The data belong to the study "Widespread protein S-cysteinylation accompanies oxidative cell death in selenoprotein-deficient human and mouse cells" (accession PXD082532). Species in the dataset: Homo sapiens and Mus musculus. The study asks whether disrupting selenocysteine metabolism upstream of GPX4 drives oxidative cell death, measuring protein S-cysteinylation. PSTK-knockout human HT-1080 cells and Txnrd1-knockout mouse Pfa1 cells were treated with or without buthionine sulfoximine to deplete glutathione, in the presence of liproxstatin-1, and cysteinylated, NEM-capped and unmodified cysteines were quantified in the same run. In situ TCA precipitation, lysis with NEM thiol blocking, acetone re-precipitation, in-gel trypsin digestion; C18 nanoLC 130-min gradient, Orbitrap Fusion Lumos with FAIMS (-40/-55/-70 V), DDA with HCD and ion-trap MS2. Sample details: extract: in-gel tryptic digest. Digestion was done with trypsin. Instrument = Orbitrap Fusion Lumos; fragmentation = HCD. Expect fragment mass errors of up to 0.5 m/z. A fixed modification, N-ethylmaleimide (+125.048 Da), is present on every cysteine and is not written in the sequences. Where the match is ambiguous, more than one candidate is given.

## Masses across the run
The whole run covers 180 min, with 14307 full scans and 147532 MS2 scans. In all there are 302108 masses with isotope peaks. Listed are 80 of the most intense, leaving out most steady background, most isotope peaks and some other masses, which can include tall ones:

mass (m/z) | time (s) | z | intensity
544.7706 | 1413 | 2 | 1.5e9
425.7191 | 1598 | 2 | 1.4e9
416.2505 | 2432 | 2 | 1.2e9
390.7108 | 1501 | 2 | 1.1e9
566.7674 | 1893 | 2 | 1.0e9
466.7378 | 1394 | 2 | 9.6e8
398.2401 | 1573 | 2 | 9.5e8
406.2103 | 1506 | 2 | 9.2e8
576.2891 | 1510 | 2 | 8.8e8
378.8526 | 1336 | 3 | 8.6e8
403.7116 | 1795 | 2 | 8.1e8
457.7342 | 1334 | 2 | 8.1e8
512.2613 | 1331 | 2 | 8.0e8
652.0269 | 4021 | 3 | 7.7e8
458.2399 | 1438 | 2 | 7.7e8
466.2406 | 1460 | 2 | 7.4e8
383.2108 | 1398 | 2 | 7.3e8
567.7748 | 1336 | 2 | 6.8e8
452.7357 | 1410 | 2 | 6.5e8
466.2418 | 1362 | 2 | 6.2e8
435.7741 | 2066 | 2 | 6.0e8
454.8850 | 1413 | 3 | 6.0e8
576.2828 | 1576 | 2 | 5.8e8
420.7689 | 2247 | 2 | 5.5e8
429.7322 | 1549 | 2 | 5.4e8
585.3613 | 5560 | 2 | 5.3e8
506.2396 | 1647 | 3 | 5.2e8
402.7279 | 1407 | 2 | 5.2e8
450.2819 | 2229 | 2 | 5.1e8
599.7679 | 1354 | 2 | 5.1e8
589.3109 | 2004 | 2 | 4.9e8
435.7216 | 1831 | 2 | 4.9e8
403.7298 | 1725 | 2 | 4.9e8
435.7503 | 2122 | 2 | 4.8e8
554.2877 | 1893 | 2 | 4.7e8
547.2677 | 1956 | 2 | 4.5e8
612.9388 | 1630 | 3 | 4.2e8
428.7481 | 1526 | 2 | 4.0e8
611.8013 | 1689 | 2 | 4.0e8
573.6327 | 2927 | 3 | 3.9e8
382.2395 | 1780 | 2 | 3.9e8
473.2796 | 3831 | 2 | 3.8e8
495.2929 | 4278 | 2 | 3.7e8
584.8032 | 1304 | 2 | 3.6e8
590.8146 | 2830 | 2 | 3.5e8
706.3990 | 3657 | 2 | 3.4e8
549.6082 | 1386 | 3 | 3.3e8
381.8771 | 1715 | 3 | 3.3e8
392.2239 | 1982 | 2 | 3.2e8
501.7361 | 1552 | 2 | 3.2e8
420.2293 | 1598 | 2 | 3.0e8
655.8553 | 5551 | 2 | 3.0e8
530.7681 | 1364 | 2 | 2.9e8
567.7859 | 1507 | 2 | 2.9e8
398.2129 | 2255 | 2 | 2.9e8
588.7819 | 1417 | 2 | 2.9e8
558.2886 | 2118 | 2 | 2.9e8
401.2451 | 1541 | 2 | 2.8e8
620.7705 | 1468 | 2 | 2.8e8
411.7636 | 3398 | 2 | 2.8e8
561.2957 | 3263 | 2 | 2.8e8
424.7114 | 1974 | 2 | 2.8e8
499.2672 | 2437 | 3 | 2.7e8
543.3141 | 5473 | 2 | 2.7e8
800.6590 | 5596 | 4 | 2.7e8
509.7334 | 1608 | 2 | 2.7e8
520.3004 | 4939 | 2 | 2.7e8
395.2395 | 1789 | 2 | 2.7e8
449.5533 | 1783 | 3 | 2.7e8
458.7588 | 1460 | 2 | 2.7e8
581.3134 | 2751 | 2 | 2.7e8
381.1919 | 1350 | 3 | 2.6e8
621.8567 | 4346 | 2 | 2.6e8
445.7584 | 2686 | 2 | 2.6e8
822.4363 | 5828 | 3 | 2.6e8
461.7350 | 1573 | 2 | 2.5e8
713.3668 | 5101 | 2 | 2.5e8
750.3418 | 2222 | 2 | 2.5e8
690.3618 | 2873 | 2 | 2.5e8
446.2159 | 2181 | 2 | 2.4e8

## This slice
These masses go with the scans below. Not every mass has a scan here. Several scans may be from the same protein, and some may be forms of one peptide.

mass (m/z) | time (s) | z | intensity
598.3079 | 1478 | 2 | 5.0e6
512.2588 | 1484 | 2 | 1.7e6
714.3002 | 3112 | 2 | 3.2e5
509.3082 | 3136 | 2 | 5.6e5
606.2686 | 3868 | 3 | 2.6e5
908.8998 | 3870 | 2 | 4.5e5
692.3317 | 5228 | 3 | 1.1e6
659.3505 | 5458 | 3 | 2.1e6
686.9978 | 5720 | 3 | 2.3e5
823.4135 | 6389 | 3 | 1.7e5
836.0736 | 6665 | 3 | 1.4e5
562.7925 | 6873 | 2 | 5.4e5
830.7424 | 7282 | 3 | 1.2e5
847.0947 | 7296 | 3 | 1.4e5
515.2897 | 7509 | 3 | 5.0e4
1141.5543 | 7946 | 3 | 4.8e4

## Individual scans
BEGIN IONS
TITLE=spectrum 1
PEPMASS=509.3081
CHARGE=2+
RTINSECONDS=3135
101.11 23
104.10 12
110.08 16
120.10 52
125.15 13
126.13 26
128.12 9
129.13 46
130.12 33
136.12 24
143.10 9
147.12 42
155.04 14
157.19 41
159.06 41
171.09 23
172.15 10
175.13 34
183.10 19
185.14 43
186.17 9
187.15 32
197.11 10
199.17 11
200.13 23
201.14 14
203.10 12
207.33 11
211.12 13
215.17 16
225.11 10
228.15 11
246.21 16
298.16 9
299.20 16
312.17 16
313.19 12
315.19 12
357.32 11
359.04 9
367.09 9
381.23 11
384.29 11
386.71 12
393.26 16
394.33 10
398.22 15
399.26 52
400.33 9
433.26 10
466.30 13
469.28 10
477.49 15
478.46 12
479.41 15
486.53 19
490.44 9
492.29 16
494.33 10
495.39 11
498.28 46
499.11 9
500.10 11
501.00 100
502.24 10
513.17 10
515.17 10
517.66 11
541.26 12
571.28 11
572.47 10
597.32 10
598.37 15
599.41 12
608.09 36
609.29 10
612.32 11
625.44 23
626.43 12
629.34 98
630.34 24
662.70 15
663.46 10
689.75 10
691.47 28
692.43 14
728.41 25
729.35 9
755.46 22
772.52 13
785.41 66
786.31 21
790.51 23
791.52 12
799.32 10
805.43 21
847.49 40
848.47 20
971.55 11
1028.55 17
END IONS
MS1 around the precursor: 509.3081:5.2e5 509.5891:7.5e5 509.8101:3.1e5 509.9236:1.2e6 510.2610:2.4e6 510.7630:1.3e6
Peak identities:
147.12 → y1+
246.21 → y2+
393.26 → y3+
691.47 → y6+
790.51 → y7+
847.49 → y8+
171.09 → b1+
228.15 → b2+
398.22 → b4+
625.44 → b6+
129.13 → y1-H2O+
211.12 → b2-NH3+
381.23 → b4-NH3+
494.33 → b5-NH3+
755.46 → b7-NH3+
143.10 → a1+
200.13 → a2+
299.20 → a3+
772.52 → b7+ or y7-H2O+
120.10 → imm(F)
626.43 → b6+ isotope
692.43 → y6+ isotope
791.52 → y7+ isotope
848.47 → y8+ isotope
Best candidate: [+42.0106]-KGVAINFVK - 90%
From: Eukaryotic initiation factor 4A-III (EIF4A3, P38919, Homo sapiens)

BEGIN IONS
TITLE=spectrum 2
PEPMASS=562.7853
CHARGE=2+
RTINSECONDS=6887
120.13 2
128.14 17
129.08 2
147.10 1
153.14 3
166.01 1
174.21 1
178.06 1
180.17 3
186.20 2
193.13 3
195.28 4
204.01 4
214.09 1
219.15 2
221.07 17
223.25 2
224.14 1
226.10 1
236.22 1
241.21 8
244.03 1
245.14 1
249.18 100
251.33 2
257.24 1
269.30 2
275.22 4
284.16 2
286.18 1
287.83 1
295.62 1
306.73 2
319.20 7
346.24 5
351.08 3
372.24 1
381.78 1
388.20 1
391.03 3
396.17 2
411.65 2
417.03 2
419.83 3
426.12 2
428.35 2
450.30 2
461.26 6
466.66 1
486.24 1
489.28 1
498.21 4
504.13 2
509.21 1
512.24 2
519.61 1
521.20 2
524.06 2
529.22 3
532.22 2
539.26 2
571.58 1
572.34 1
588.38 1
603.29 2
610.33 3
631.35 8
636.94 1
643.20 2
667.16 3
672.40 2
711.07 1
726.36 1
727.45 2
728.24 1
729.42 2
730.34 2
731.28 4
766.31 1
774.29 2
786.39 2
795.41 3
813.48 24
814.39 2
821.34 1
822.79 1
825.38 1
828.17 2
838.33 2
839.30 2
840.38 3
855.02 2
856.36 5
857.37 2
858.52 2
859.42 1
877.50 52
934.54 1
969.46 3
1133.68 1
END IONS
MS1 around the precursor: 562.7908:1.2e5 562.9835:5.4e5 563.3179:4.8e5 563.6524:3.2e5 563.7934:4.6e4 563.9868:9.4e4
Peak identities: none made
Best candidate: no peptide assigned

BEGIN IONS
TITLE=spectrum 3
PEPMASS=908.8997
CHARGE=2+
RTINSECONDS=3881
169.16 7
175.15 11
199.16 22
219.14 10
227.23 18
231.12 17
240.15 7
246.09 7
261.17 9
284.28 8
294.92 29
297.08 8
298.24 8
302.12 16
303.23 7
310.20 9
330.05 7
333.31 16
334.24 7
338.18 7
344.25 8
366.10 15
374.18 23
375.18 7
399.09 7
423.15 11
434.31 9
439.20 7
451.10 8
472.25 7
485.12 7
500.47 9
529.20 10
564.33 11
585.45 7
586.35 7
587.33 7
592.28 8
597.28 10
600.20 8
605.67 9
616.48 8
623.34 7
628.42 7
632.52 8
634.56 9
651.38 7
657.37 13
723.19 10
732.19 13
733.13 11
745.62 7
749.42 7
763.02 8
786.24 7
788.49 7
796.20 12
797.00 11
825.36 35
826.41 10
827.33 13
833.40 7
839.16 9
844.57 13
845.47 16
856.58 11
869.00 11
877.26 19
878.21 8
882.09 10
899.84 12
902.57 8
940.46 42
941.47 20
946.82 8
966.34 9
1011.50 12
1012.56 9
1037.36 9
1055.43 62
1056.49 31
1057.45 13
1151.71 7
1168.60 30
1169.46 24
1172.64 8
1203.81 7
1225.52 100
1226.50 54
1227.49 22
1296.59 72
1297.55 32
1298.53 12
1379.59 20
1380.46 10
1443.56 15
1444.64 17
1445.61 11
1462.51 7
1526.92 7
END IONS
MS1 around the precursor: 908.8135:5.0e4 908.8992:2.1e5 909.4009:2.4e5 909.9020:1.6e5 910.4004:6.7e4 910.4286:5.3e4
Peak identities:
175.15 → y1+
246.09 → y2+
333.31 → y3+
434.31 → y4+
597.28 → y5+
825.36 → y6+
940.46 → y7+
1055.43 → y8+
1168.60 → y9+
1225.52 → y10+
1296.59 → y11+
1443.56 → y12+
227.23 → b2+
374.18 → b3+
592.28 → b5+
199.16 → a2+
564.33 → a5+
899.84 → p-H2O++
375.18 → b3+ isotope
826.41 → y6+ isotope
941.47 → y7+ isotope
1056.49 → y8+ isotope
1169.46 → y9+ isotope
1226.50 → y10+ isotope
1297.55 → y11+ isotope
Best candidate: LLM[+15.9949]M[+15.9949]AGIDDCYTSAR - 99%
From: Small ribosomal subunit protein uS5 (RPS2, P15880, Homo sapiens)

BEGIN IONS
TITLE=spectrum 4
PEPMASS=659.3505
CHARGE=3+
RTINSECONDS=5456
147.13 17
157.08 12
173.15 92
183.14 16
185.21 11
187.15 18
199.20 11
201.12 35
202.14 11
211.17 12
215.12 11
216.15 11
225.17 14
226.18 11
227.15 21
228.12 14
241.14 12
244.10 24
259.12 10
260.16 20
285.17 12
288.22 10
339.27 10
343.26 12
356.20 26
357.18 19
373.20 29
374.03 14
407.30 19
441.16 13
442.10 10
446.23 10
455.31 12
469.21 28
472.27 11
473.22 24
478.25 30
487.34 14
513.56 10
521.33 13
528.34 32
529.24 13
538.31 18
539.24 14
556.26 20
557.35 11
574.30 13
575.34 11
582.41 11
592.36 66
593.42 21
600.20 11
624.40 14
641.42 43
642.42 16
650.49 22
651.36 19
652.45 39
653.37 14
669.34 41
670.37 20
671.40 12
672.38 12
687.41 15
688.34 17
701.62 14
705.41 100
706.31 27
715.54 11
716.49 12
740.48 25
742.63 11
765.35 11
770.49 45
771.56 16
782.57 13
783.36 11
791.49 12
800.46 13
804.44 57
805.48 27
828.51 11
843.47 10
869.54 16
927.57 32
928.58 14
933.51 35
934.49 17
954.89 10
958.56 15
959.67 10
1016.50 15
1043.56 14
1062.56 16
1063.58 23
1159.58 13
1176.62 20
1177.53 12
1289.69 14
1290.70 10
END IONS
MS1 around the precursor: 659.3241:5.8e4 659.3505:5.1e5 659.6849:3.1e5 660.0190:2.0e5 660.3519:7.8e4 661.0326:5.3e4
Peak identities:
147.13 → y1+
260.16 → y2+
407.30 → y3+
478.25 → y4+
592.36 → y5+
705.41 → y6+
804.44 → y7+
933.51 → y8+
1062.56 → y9+
1176.62 → y10+
1289.69 → y11+
201.12 → b2+
288.22 → b3+
473.22 → b5+
574.30 → b6+
687.41 → b7+
800.46 → b8+
1043.56 → b10+
688.34 → y6-NH3+
183.14 → b2-H2O+
556.26 → b6-H2O+
669.34 → b7-H2O+
173.15 → a2+
593.42 → y5+ isotope
706.31 → y6+ isotope
805.48 → y7+ isotope
934.49 → y8+ isotope
1177.53 → y10+ isotope
1290.70 → y11+ isotope
Best candidate: SLSNATIINEEVLNAM[+15.9949]LK - 99%
From: Signal recognition particle subunit SRP54 (SRP54, P61011, Homo sapiens)

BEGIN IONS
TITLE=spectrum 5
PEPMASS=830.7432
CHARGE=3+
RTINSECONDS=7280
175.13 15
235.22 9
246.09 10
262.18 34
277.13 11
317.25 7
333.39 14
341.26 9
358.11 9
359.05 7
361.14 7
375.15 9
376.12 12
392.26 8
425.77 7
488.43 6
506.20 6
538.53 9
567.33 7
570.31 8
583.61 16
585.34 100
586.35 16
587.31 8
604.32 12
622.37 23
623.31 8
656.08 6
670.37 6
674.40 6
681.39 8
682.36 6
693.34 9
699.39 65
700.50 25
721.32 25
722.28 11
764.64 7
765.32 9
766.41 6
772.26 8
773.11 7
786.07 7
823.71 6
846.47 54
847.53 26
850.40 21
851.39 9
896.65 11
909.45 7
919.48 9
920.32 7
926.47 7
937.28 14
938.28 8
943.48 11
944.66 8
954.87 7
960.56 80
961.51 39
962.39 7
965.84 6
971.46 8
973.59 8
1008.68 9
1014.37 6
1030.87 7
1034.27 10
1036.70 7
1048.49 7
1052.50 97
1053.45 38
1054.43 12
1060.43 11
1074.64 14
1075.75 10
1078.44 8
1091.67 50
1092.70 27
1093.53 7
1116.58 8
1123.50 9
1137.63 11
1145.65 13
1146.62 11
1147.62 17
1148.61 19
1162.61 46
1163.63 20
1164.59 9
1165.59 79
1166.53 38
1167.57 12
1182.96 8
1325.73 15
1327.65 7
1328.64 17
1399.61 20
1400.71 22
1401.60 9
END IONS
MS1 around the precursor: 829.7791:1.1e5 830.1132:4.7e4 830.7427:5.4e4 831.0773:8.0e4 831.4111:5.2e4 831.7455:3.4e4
Peak identities:
175.13 → y1+
262.18 → y2+
375.15 → y3+
488.43 → y4+
585.34 → y5+
699.39 → y6+
846.47 → y7+
960.56 → y8+
1091.67 → y9+
1162.61 → y10+
1325.73 → y11+
1060.43 → y18++
622.37 → b5+
721.32 → b6+
361.14 → b6++
850.40 → b7+
425.77 → b7++
1052.50 → b9+
1165.59 → b10+
583.61 → b10++
1328.64 → b11+
1399.61 → b12+
896.65 → b15++
567.33 → y5-H2O+
681.39 → y6-H2O+
943.48 → y8-NH3+
506.20 → b4-NH3+
604.32 → b5-H2O+
919.48 → b8-H2O+
693.34 → a6+
909.45 → a8+
586.35 → y5+ isotope
623.31 → b5+ isotope
722.28 → b6+ isotope
847.53 → y7+ isotope
851.39 → b7+ isotope
944.66 → y8-NH3+ isotope
961.51 → y8+ isotope
1053.45 → b9+ isotope
1092.70 → y9+ isotope
1163.63 → y10+ isotope
1166.53 → b10+ isotope
Best candidate: KGWEVVESDLYAMNFNPIISR and a sodium ion in place of a proton (+21.982 Da), position not fixed by the fragments - 90%
From: NAD(P)H dehydrogenase [quinone] 1 (NQO1, P15559, Homo sapiens)

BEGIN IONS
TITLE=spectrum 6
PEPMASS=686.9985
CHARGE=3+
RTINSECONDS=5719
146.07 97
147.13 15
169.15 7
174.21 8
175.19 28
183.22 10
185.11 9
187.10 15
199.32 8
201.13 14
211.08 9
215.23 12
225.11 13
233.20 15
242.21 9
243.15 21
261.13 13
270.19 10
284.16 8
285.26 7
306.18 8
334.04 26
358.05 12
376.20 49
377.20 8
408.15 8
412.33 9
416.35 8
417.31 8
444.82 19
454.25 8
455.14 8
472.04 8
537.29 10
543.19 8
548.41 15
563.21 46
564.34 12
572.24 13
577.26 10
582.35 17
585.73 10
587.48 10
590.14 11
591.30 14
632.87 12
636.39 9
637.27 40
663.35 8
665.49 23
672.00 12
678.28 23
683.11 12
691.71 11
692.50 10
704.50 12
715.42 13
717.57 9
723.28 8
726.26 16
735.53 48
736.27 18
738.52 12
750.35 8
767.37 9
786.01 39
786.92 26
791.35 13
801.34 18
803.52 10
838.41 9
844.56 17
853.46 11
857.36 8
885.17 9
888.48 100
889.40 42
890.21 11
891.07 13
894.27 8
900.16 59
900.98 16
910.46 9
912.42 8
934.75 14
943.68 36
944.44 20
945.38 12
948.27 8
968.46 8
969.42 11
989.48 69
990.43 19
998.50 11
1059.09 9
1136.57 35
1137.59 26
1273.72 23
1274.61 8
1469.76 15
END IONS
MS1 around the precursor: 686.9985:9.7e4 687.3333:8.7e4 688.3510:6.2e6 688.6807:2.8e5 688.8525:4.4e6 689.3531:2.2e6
Peak identities:
175.19 → y1+
563.21 → y5+
678.28 → y6+
791.35 → y7+
888.48 → y8+
444.82 → y8++
989.48 → y9+
1136.57 → y10+
1273.72 → y11+
637.27 → y11++
1469.76 → y13+
735.53 → y13++
786.01 → y14++
900.16 → y16++
943.68 → y17++
174.21 → b1+
261.13 → b2+
376.20 → b3+
590.14 → b5+
691.71 → b12++
243.15 → b2-H2O+
358.05 → b3-H2O+
572.24 → b5-H2O+
146.07 → a1+
377.20 → b3+ isotope
564.34 → y5+ isotope
889.40 → y8+ isotope
990.43 → y9+ isotope
1137.59 → y10+ isotope
1274.61 → y11+ isotope
Best candidate: [+42.0106]-MSDLTPVHFTPLDSSVDR - 85%
From: Nitric oxide synthase-interacting protein (NOSIP, Q9Y314, Homo sapiens)

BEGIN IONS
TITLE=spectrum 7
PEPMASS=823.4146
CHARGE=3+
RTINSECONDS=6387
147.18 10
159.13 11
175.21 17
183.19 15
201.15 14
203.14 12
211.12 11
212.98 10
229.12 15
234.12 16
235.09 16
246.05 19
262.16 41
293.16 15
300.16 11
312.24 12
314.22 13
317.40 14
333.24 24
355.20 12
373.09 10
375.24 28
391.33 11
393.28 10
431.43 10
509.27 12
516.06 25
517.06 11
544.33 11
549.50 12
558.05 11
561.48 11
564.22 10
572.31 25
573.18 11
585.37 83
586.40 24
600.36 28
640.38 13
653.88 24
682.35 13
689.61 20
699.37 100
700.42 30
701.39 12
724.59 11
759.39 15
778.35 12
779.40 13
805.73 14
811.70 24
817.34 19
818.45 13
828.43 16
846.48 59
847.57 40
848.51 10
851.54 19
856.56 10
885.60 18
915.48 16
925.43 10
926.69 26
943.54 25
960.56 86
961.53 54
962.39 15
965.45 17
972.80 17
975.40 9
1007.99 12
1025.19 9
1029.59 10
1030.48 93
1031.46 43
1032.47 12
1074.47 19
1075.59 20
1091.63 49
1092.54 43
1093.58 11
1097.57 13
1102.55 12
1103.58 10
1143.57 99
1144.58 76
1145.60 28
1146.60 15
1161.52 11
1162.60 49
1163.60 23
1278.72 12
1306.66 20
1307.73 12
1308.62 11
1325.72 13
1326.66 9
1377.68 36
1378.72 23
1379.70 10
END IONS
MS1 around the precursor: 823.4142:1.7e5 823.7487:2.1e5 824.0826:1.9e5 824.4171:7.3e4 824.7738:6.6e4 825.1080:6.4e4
Compared with scan 5, the neutral mass is about 21.99 Da lighter. Shared peaks include scan 5's y2+, y3+, y5+, y7+, y8+, y9+, y10+ and y11+. Moved by the same mass: scan 5's b5+ to 600.36, b7+ to 828.43, b9+ to 1030.48, b10+ to 1143.57, b11+ to 1306.66.
Peak identities:
175.21 → y1+
262.16 → y2+
375.24 → y3+
585.37 → y5+
293.16 → y5++
846.48 → y7+
960.56 → y8+
1091.63 → y9+
1162.60 → y10+
1325.72 → y11+
600.36 → b5+
828.43 → b7+
915.48 → b8+
1030.48 → b9+
1143.57 → b10+
1306.66 → b11+
653.88 → b11++
1377.68 → b12+
689.61 → b12++
943.54 → y8-NH3+
355.20 → b3-NH3+
572.31 → b10++ or a5+
682.35 → b6-NH3+ or y6-NH3+
699.37 → y6+ or b6+
885.60 → y15++ or b15++
159.13 → imm(W)
586.40 → y5+ isotope
847.57 → y7+ isotope
961.53 → y8+ isotope
1031.46 → b9+ isotope
1092.54 → y9+ isotope
1144.58 → b10+ isotope
1163.60 → y10+ isotope
1307.73 → b11+ isotope
1326.66 → y11+ isotope
1378.72 → b12+ isotope
Best candidate: KGWEVVESDLYAMNFNPIISR - 99%
From: NAD(P)H dehydrogenase [quinone] 1 (NQO1, P15559, Homo sapiens)

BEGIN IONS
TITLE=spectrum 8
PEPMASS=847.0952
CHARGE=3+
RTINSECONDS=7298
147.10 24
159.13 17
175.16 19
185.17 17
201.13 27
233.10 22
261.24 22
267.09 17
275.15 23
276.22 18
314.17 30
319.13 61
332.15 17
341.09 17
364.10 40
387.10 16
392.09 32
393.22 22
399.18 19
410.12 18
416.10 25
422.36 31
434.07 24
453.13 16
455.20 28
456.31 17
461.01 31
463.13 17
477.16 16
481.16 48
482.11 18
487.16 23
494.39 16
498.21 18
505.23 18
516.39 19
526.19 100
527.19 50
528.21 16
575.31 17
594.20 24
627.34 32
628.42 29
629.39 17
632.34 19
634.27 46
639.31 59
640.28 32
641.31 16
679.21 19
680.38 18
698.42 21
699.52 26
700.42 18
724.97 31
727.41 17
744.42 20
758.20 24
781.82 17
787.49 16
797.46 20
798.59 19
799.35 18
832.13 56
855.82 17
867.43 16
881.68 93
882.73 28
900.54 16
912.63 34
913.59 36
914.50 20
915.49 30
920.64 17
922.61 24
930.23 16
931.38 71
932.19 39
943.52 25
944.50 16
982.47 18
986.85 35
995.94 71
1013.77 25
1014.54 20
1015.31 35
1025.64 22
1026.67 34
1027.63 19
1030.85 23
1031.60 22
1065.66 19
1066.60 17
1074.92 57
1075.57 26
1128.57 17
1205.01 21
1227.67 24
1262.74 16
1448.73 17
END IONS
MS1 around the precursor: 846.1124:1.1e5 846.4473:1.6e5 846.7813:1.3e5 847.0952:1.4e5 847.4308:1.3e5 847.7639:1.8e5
Peak identities:
147.10 → y1+
275.15 → y3+
422.36 → y4+
634.27 → y6+
943.52 → y9+
1262.74 → y11+
632.34 → y11++
1448.73 → y12+
724.97 → y12++
781.82 → y13++
832.13 → y14++
881.68 → y15++
931.38 → y16++
995.94 → y17++
1074.92 → y19++
392.09 → b2+
679.21 → b5+
639.31 → b10++
364.10 → a2+
201.13 → a1+ or y2-NH3+
159.13 → imm(W)
944.50 → y9+ isotope
Best candidate: CYSAEVVTLWYRPPDVLFGAK - 99%
From: Cyclin-dependent kinase 5 (CDK5, Q00535, Homo sapiens)

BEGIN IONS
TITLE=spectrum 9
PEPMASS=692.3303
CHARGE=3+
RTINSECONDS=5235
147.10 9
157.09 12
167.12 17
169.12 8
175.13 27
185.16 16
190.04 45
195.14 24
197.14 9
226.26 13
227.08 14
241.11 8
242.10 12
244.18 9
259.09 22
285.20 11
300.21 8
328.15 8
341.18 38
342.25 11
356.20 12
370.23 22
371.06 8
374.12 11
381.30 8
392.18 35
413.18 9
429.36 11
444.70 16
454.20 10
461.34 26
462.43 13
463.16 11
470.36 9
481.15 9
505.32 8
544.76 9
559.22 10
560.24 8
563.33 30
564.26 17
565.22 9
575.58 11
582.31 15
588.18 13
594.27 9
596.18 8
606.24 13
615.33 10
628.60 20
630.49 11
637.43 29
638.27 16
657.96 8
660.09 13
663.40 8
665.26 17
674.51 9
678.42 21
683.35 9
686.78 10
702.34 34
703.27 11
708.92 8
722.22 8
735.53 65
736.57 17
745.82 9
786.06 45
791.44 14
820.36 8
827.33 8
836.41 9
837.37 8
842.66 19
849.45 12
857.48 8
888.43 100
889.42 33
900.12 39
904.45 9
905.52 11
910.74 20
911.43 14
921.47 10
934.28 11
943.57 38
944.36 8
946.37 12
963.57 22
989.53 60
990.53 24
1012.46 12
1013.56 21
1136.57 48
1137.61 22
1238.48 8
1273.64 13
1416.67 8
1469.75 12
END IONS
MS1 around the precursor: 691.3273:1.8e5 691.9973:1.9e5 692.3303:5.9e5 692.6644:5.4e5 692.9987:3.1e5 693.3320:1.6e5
Compared with scan 6, the neutral mass is about 16.00 Da heavier. Shared peaks include that scan's y10+, y11+, y11++, y13+, y13++, y14++, y16++ and y17++. Shifted by that mass: scan 6's b1+ to 190.04, b3+ to 392.18, b5+ to 606.24.
Peak identities:
175.13 → y1+
195.14 → y3++
563.33 → y5+
678.42 → y6+
791.44 → y7+
888.43 → y8+
444.70 → y8++
989.53 → y9+
1136.57 → y10+
1273.64 → y11+
637.43 → y11++
1469.75 → y13+
735.53 → y13++
786.06 → y14++
842.66 → y15++
900.12 → y16++
943.57 → y17++
190.04 → b1+
392.18 → b3+
505.32 → b4+
606.24 → b5+
470.36 → b8++
594.27 → b10++
157.09 → y1-H2O+
259.09 → b2-H2O+
374.12 → b3-H2O+
921.47 → b8-H2O+
911.43 → a8+
889.42 → y8+ isotope
990.53 → y9+ isotope
1137.61 → y10+ isotope
Best candidate: [+42.0106]-M[+15.9949]SDLTPVHFTPLDSSVDR - 90%
From: Nitric oxide synthase-interacting protein (NOSIP, Q9Y314, Homo sapiens)

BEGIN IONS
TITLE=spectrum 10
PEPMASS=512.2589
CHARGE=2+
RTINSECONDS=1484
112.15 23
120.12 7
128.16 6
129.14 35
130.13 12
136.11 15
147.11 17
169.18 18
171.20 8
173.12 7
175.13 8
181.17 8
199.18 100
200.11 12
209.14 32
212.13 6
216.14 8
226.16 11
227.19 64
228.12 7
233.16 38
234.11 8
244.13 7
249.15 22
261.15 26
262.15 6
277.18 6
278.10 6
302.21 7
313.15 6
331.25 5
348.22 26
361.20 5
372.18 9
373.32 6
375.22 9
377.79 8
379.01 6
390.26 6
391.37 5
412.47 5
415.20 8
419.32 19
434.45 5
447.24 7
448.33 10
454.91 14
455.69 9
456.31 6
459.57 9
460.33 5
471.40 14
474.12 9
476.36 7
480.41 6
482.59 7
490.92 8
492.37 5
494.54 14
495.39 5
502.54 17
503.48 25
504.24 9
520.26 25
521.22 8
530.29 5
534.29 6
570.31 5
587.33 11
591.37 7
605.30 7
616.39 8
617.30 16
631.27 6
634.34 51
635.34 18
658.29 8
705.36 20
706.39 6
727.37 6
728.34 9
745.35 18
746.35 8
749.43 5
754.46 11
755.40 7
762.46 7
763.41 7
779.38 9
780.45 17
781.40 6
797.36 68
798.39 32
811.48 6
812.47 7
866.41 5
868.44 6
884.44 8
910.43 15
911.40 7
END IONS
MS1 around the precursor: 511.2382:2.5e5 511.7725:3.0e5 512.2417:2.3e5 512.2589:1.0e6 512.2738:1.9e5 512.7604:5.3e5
Peak identities:
147.11 → y1+
261.15 → y2+
348.22 → y3+
419.32 → y4+
520.26 → y5+
634.34 → y6+
797.36 → y7+
884.44 → y8+
227.19 → b2+
390.26 → b3+
605.30 → b5+
763.41 → b7+
129.14 → y1-H2O+
244.13 → y2-NH3+
331.25 → y3-NH3+
616.39 → y6-H2O+
617.30 → y6-NH3+
779.38 → y7-H2O+
866.41 → y8-H2O+
209.14 → b2-H2O+
372.18 → b3-H2O+
587.33 → b5-H2O+
658.29 → b6-H2O+
745.35 → b7-H2O+
112.15 → a1+
199.18 → a2+
503.48 → p-H2O++
136.11 → imm(Y)
521.22 → y5+ isotope
635.34 → y6+ isotope
798.39 → y7+ isotope
Best candidate: [+26.0157]-LSYNTASNK - 80%
From: Large ribosomal subunit protein eL34 (RPL34, P49207, Homo sapiens), if the peptide is right

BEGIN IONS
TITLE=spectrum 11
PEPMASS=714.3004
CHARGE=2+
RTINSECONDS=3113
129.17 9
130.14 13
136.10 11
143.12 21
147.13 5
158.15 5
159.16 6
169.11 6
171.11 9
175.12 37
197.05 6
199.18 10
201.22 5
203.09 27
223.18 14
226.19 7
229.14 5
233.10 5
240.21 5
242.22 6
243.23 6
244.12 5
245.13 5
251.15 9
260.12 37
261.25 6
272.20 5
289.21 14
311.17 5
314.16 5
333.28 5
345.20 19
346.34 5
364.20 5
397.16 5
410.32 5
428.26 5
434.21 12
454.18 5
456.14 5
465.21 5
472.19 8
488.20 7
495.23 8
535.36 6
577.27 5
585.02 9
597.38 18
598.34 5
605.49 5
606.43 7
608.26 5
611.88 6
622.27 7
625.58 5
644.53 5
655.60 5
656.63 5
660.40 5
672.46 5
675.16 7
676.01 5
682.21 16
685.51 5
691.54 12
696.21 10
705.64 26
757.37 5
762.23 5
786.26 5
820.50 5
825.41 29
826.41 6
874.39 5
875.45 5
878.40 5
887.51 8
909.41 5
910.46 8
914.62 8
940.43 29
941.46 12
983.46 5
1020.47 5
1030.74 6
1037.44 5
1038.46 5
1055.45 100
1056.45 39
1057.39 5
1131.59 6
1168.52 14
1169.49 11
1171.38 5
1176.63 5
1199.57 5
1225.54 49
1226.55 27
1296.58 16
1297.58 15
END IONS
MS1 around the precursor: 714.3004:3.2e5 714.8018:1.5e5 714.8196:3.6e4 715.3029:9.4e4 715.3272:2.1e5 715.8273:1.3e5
Against scan 3, this peptide measures about 389.20 Da lighter. The peaks in common include that scan's y4+, y5+, y6+, y7+, y8+, y9+, y10+ and y11+. Moved by the same mass: that scan's b5+ to 203.09 (b2+ here).
Peak identities:
333.28 → y3+
434.21 → y4+
597.38 → y5+
825.41 → y6+
940.43 → y7+
1055.45 → y8+
1168.52 → y9+
585.02 → y9++
1225.54 → y10+
1296.58 → y11+
203.09 → b2+
260.12 → b3+
488.20 → b5+
158.15 → y1-NH3+
229.14 → y2-NH3+
1037.44 → y8-H2O+
1038.46 → y8-NH3+
242.22 → b3-H2O+
345.20 → a4+
175.12 → y1+ or a2+
705.64 → p-H2O++
136.10 → imm(Y)
598.34 → y5+ isotope
826.41 → y6+ isotope
941.46 → y7+ isotope
1056.45 → y8+ isotope
1169.49 → y9+ isotope
1226.55 → y10+ isotope
1297.58 → y11+ isotope
Best candidate: MAGIDDCYTSAR - 99%
From: Small ribosomal subunit protein uS5 (RPS2, P15880, Homo sapiens)

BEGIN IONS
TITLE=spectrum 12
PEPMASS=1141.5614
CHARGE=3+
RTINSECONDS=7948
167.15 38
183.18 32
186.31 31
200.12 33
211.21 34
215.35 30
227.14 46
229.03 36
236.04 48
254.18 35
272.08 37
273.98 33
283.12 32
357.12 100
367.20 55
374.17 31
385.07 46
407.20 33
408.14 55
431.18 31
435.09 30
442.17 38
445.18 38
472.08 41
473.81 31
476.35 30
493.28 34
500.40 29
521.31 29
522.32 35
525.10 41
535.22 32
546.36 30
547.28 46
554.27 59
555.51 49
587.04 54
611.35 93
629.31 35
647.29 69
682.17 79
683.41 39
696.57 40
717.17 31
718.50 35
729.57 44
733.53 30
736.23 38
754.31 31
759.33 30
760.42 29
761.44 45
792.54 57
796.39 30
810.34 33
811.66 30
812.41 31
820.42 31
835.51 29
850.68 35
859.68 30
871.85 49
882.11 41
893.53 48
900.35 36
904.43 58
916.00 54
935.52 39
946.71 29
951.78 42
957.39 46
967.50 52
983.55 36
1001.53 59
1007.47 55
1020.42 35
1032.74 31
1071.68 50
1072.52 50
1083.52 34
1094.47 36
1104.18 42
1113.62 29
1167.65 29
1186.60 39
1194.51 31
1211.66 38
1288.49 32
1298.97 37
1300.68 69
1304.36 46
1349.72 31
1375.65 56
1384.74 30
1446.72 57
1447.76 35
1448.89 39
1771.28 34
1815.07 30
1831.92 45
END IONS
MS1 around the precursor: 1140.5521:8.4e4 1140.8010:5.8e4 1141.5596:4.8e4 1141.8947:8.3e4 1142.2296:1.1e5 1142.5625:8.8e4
Peak identities:
407.20 → y3+
554.27 → y4+
611.35 → y5+
682.17 → y6+
810.34 → y7+
957.39 → y8+
1071.68 → y9+
1446.72 → y12+
916.00 → y16++
951.78 → y17++
357.12 → b3+
900.35 → b7+
1001.53 → b8+
215.35 → a2+
1167.65 → y10-NH3+ or b20-H2O++
1211.66 → b10+ or y21++
1447.76 → y12+ isotope
Best candidate: LENIWDETPLYFAPSSLFDLNFQAGFLM[+15.9949]K - 99%
From: NAD(P)H dehydrogenase [quinone] 1 (NQO1, P15559, Homo sapiens)

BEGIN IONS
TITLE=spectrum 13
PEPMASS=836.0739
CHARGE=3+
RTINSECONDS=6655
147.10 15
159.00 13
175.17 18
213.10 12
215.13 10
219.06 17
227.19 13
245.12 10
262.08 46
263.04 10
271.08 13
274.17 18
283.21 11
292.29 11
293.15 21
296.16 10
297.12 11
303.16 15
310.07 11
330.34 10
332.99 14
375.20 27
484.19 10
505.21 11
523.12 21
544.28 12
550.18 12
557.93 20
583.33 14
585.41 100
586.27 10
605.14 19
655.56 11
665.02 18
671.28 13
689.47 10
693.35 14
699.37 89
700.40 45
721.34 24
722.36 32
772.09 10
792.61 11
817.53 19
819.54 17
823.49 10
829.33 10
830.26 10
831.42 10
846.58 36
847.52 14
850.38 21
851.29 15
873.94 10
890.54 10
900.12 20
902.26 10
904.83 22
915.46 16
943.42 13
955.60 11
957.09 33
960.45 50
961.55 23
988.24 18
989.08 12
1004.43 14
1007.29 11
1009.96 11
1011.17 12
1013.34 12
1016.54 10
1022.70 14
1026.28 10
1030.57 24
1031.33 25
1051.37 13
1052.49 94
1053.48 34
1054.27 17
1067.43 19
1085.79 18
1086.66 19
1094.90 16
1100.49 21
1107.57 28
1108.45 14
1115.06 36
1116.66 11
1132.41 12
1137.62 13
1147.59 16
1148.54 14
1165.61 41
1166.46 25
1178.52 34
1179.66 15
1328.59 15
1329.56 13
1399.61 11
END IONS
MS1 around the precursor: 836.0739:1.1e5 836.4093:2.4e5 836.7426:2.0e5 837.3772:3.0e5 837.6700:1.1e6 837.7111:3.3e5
Relative to scan 5, the neutral mass is about 15.99 Da heavier. Shared peaks include scan 5's b12+, y1+, y2+, y3+, y5+, y6+, y7+ and y8+. Shifted by that mass, divided by the ion's charge: scan 5's b15++ to 904.83, y9+ to 1107.57, y10+ to 1178.52.
Peak identities:
175.17 → y1+
262.08 → y2+
375.20 → y3+
585.41 → y5+
293.15 → y5++
699.37 → y6+
846.58 → y7+
960.45 → y8+
1107.57 → y9+
1178.52 → y10+
671.28 → y11++
523.12 → b4+
721.34 → b6+
850.38 → b7+
1052.49 → b9+
1165.61 → b10+
583.33 → b10++
1328.59 → b11+
665.02 → b11++
1399.61 → b12+
904.83 → b15++
1009.96 → b17++
505.21 → b4-H2O+
693.35 → a6+
245.12 → y2-NH3+ or y4++
943.42 → y16++ or y8-NH3+
159.00 → imm(W)
586.27 → y5+ isotope
847.52 → y7+ isotope
1053.48 → b9+ isotope
1108.45 → y9+ isotope
1166.46 → b10+ isotope
1179.66 → y10+ isotope
1329.56 → b11+ isotope
Best candidate: KGWEVVESDLYAM[+15.9949]NFNPIISR and a sodium ion in place of a proton (+21.982 Da), position not fixed by the fragments - 90%
From: NAD(P)H dehydrogenase [quinone] 1 (NQO1, P15559, Homo sapiens)

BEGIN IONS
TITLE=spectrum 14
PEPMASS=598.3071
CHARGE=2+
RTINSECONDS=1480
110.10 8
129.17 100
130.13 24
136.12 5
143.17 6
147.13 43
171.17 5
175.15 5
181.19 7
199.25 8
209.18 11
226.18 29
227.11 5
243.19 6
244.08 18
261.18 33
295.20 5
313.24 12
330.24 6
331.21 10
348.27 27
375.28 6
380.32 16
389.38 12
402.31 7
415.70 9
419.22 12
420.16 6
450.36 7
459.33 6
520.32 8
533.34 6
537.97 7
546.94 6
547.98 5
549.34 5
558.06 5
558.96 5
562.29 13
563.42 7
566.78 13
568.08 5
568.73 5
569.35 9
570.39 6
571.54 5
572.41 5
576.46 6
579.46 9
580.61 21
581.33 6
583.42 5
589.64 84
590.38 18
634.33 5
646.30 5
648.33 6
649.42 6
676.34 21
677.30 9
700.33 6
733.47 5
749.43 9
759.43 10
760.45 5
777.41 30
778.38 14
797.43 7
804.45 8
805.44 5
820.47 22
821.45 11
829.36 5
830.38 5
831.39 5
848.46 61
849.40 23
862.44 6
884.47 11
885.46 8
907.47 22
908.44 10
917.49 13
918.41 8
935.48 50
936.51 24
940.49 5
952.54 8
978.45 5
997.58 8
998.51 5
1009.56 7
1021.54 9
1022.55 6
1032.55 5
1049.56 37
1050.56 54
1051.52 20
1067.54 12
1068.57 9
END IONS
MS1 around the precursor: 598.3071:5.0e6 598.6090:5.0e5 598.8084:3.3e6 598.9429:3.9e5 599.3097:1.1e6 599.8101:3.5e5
Peak identities:
147.13 → y1+
261.18 → y2+
348.27 → y3+
419.22 → y4+
520.32 → y5+
634.33 → y6+
797.43 → y7+
884.47 → y8+
997.58 → y9+
199.25 → b1+
562.29 → b4+
676.34 → b5+
777.41 → b6+
389.38 → b6++
848.46 → b7+
935.48 → b8+
1049.56 → b9+
129.17 → y1-H2O+
243.19 → y2-H2O+
244.08 → y2-NH3+
330.24 → y3-H2O+
331.21 → y3-NH3+
402.31 → y4-NH3+
295.20 → b2-NH3+
759.43 → b6-H2O+
830.38 → b7-H2O+
917.49 → b8-H2O+
1032.55 → b9-NH3+
171.17 → a1+
648.33 → a5+
749.43 → a6+
820.47 → a7+
907.47 → a8+
1021.54 → a9+
589.64 → p-H2O++
136.12 → imm(Y)
677.30 → b5+ isotope
778.38 → b6+ isotope
849.40 → b7+ isotope
885.46 → y8+ isotope
936.51 → b8+ isotope
998.51 → y9+ isotope
Best candidate: [+42.0106]-RLSYNTASNK - 85%
From: Large ribosomal subunit protein eL34 (RPL34, P49207, Homo sapiens)

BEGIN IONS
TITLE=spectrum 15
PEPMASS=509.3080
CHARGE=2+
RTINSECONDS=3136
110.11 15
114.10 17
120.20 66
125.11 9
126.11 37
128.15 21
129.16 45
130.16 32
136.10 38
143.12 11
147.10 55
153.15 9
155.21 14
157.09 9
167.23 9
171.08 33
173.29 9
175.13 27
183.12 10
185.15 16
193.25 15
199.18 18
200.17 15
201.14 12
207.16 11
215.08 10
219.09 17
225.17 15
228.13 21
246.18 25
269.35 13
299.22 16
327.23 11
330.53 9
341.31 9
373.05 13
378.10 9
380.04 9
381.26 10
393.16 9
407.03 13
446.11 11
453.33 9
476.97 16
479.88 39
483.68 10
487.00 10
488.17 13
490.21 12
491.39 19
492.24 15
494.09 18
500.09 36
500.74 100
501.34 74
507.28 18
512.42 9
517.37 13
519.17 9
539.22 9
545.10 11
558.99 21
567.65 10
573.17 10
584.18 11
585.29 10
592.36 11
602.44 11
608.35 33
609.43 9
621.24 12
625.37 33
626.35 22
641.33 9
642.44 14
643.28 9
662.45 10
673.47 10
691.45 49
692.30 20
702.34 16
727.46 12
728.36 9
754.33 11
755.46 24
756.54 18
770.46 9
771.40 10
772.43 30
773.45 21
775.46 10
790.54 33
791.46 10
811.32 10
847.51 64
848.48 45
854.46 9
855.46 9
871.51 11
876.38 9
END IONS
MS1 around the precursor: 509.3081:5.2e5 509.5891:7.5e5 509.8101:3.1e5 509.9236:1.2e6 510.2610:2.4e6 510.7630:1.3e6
The same precursor as scan 1 and at about the same time. Recurring here: that scan's b2+, b6+, y1+, y2+, y3+, y6+, y7+ and y8+.
Peak identities:
147.10 → y1+
246.18 → y2+
393.16 → y3+
507.28 → y4+
691.45 → y6+
790.54 → y7+
847.51 → y8+
171.08 → b1+
228.13 → b2+
327.23 → b3+
625.37 → b6+
772.43 → b7+
871.51 → b8+
129.16 → y1-H2O+
381.26 → b4-NH3+
608.35 → b6-NH3+
755.46 → b7-NH3+
854.46 → b8-NH3+
143.12 → a1+
299.22 → a3+
500.09 → p-H2O++
120.20 → imm(F)
609.43 → b6-NH3+ isotope
692.30 → y6+ isotope
791.46 → y7+ isotope
848.48 → y8+ isotope
Best candidate: [+42.0106]-KGVAINFVK - 90%
From: Eukaryotic initiation factor 4A-III (EIF4A3, P38919, Homo sapiens)

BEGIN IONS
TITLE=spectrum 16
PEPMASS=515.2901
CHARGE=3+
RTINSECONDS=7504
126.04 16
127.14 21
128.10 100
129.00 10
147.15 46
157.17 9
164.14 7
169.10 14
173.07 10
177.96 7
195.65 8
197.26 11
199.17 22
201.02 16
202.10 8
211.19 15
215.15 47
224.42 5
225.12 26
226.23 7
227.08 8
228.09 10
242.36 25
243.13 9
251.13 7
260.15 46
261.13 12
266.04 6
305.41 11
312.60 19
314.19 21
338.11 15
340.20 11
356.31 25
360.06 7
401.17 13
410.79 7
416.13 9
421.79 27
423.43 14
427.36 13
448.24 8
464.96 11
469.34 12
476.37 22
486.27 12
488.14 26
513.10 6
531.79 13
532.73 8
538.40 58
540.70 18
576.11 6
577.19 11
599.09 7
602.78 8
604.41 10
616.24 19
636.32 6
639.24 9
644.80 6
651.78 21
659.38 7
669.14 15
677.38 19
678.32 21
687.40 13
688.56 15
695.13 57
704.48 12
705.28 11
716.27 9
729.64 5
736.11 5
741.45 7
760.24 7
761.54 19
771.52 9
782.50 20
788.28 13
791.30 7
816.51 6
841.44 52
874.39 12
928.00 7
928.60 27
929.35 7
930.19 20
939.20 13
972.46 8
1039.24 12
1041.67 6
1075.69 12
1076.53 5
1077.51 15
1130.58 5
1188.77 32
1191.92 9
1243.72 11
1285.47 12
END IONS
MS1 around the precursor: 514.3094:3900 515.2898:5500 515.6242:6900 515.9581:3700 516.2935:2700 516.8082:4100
Peak identities:
147.15 → y1+
260.15 → y2+
704.48 → y6+
841.44 → y7+
928.60 → y8+
464.96 → y8++
1075.69 → y9+
538.40 → y9++
1188.77 → y10+
651.78 → y11++
695.13 → y12++
356.31 → b3+
469.34 → b4+
616.24 → b5+
486.27 → b8++
225.12 → b2-H2O+
128.10 → a1+
215.15 → a2+
1076.53 → y9+ isotope
Best candidate: [+42.0106]-LSLIFSHMLAELK - 45% / [+42.0106]-LSLIFSHMLAEIK - 45%
Mass alone cannot separate the I and L versions.
From: E3 ubiquitin-protein ligase CBL (CBL, P22681, Homo sapiens) (or a close relative)

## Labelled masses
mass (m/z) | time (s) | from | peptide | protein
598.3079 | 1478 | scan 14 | [+42.0106]-RLSYNTASNK | RPL34
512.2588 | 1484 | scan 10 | [+26.0157]-LSYNTASNK (uncertain) | RPL34, if the peptide is right
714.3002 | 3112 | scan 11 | MAGIDDCYTSAR | RPS2
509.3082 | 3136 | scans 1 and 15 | [+42.0106]-KGVAINFVK | EIF4A3
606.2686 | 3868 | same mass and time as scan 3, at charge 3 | LLM[+15.9949]M[+15.9949]AGIDDCYTSAR | RPS2
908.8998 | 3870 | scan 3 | LLM[+15.9949]M[+15.9949]AGIDDCYTSAR | RPS2
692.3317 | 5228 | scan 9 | [+42.0106]-M[+15.9949]SDLTPVHFTPLDSSVDR | NOSIP
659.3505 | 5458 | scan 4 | SLSNATIINEEVLNAM[+15.9949]LK | SRP54
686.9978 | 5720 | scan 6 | [+42.0106]-MSDLTPVHFTPLDSSVDR | NOSIP
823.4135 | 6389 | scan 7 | KGWEVVESDLYAMNFNPIISR | NQO1
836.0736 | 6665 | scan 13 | KGWEVVESDLYAM[+15.9949]NFNPIISR + a sodium ion in place of a proton (+21.982 Da) (site open) | NQO1
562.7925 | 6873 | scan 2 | not assigned | -
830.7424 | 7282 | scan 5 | KGWEVVESDLYAMNFNPIISR and a sodium ion in place of a proton (+21.982 Da), position not fixed by the fragments | NQO1
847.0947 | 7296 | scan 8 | CYSAEVVTLWYRPPDVLFGAK | CDK5
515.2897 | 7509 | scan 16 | [+42.0106]-LSLIFSHMLAELK (I or L uncertain) | CBL (or a close relative)
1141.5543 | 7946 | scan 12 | LENIWDETPLYFAPSSLFDLNFQAGFLM[+15.9949]K | NQO1

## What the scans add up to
- Scans 3 and 11: 2 peptides of Small ribosomal subunit protein uS5 (RPS2, P15880, Homo sapiens). These scans cover residues 213-227 of its 293 residues.
- Scans 5, 7, 12 and 13: 2 peptides of NAD(P)H dehydrogenase [quinone] 1 (NQO1, P15559, Homo sapiens). These scans cover residues 33-53 and 212-240 of its 274 residues.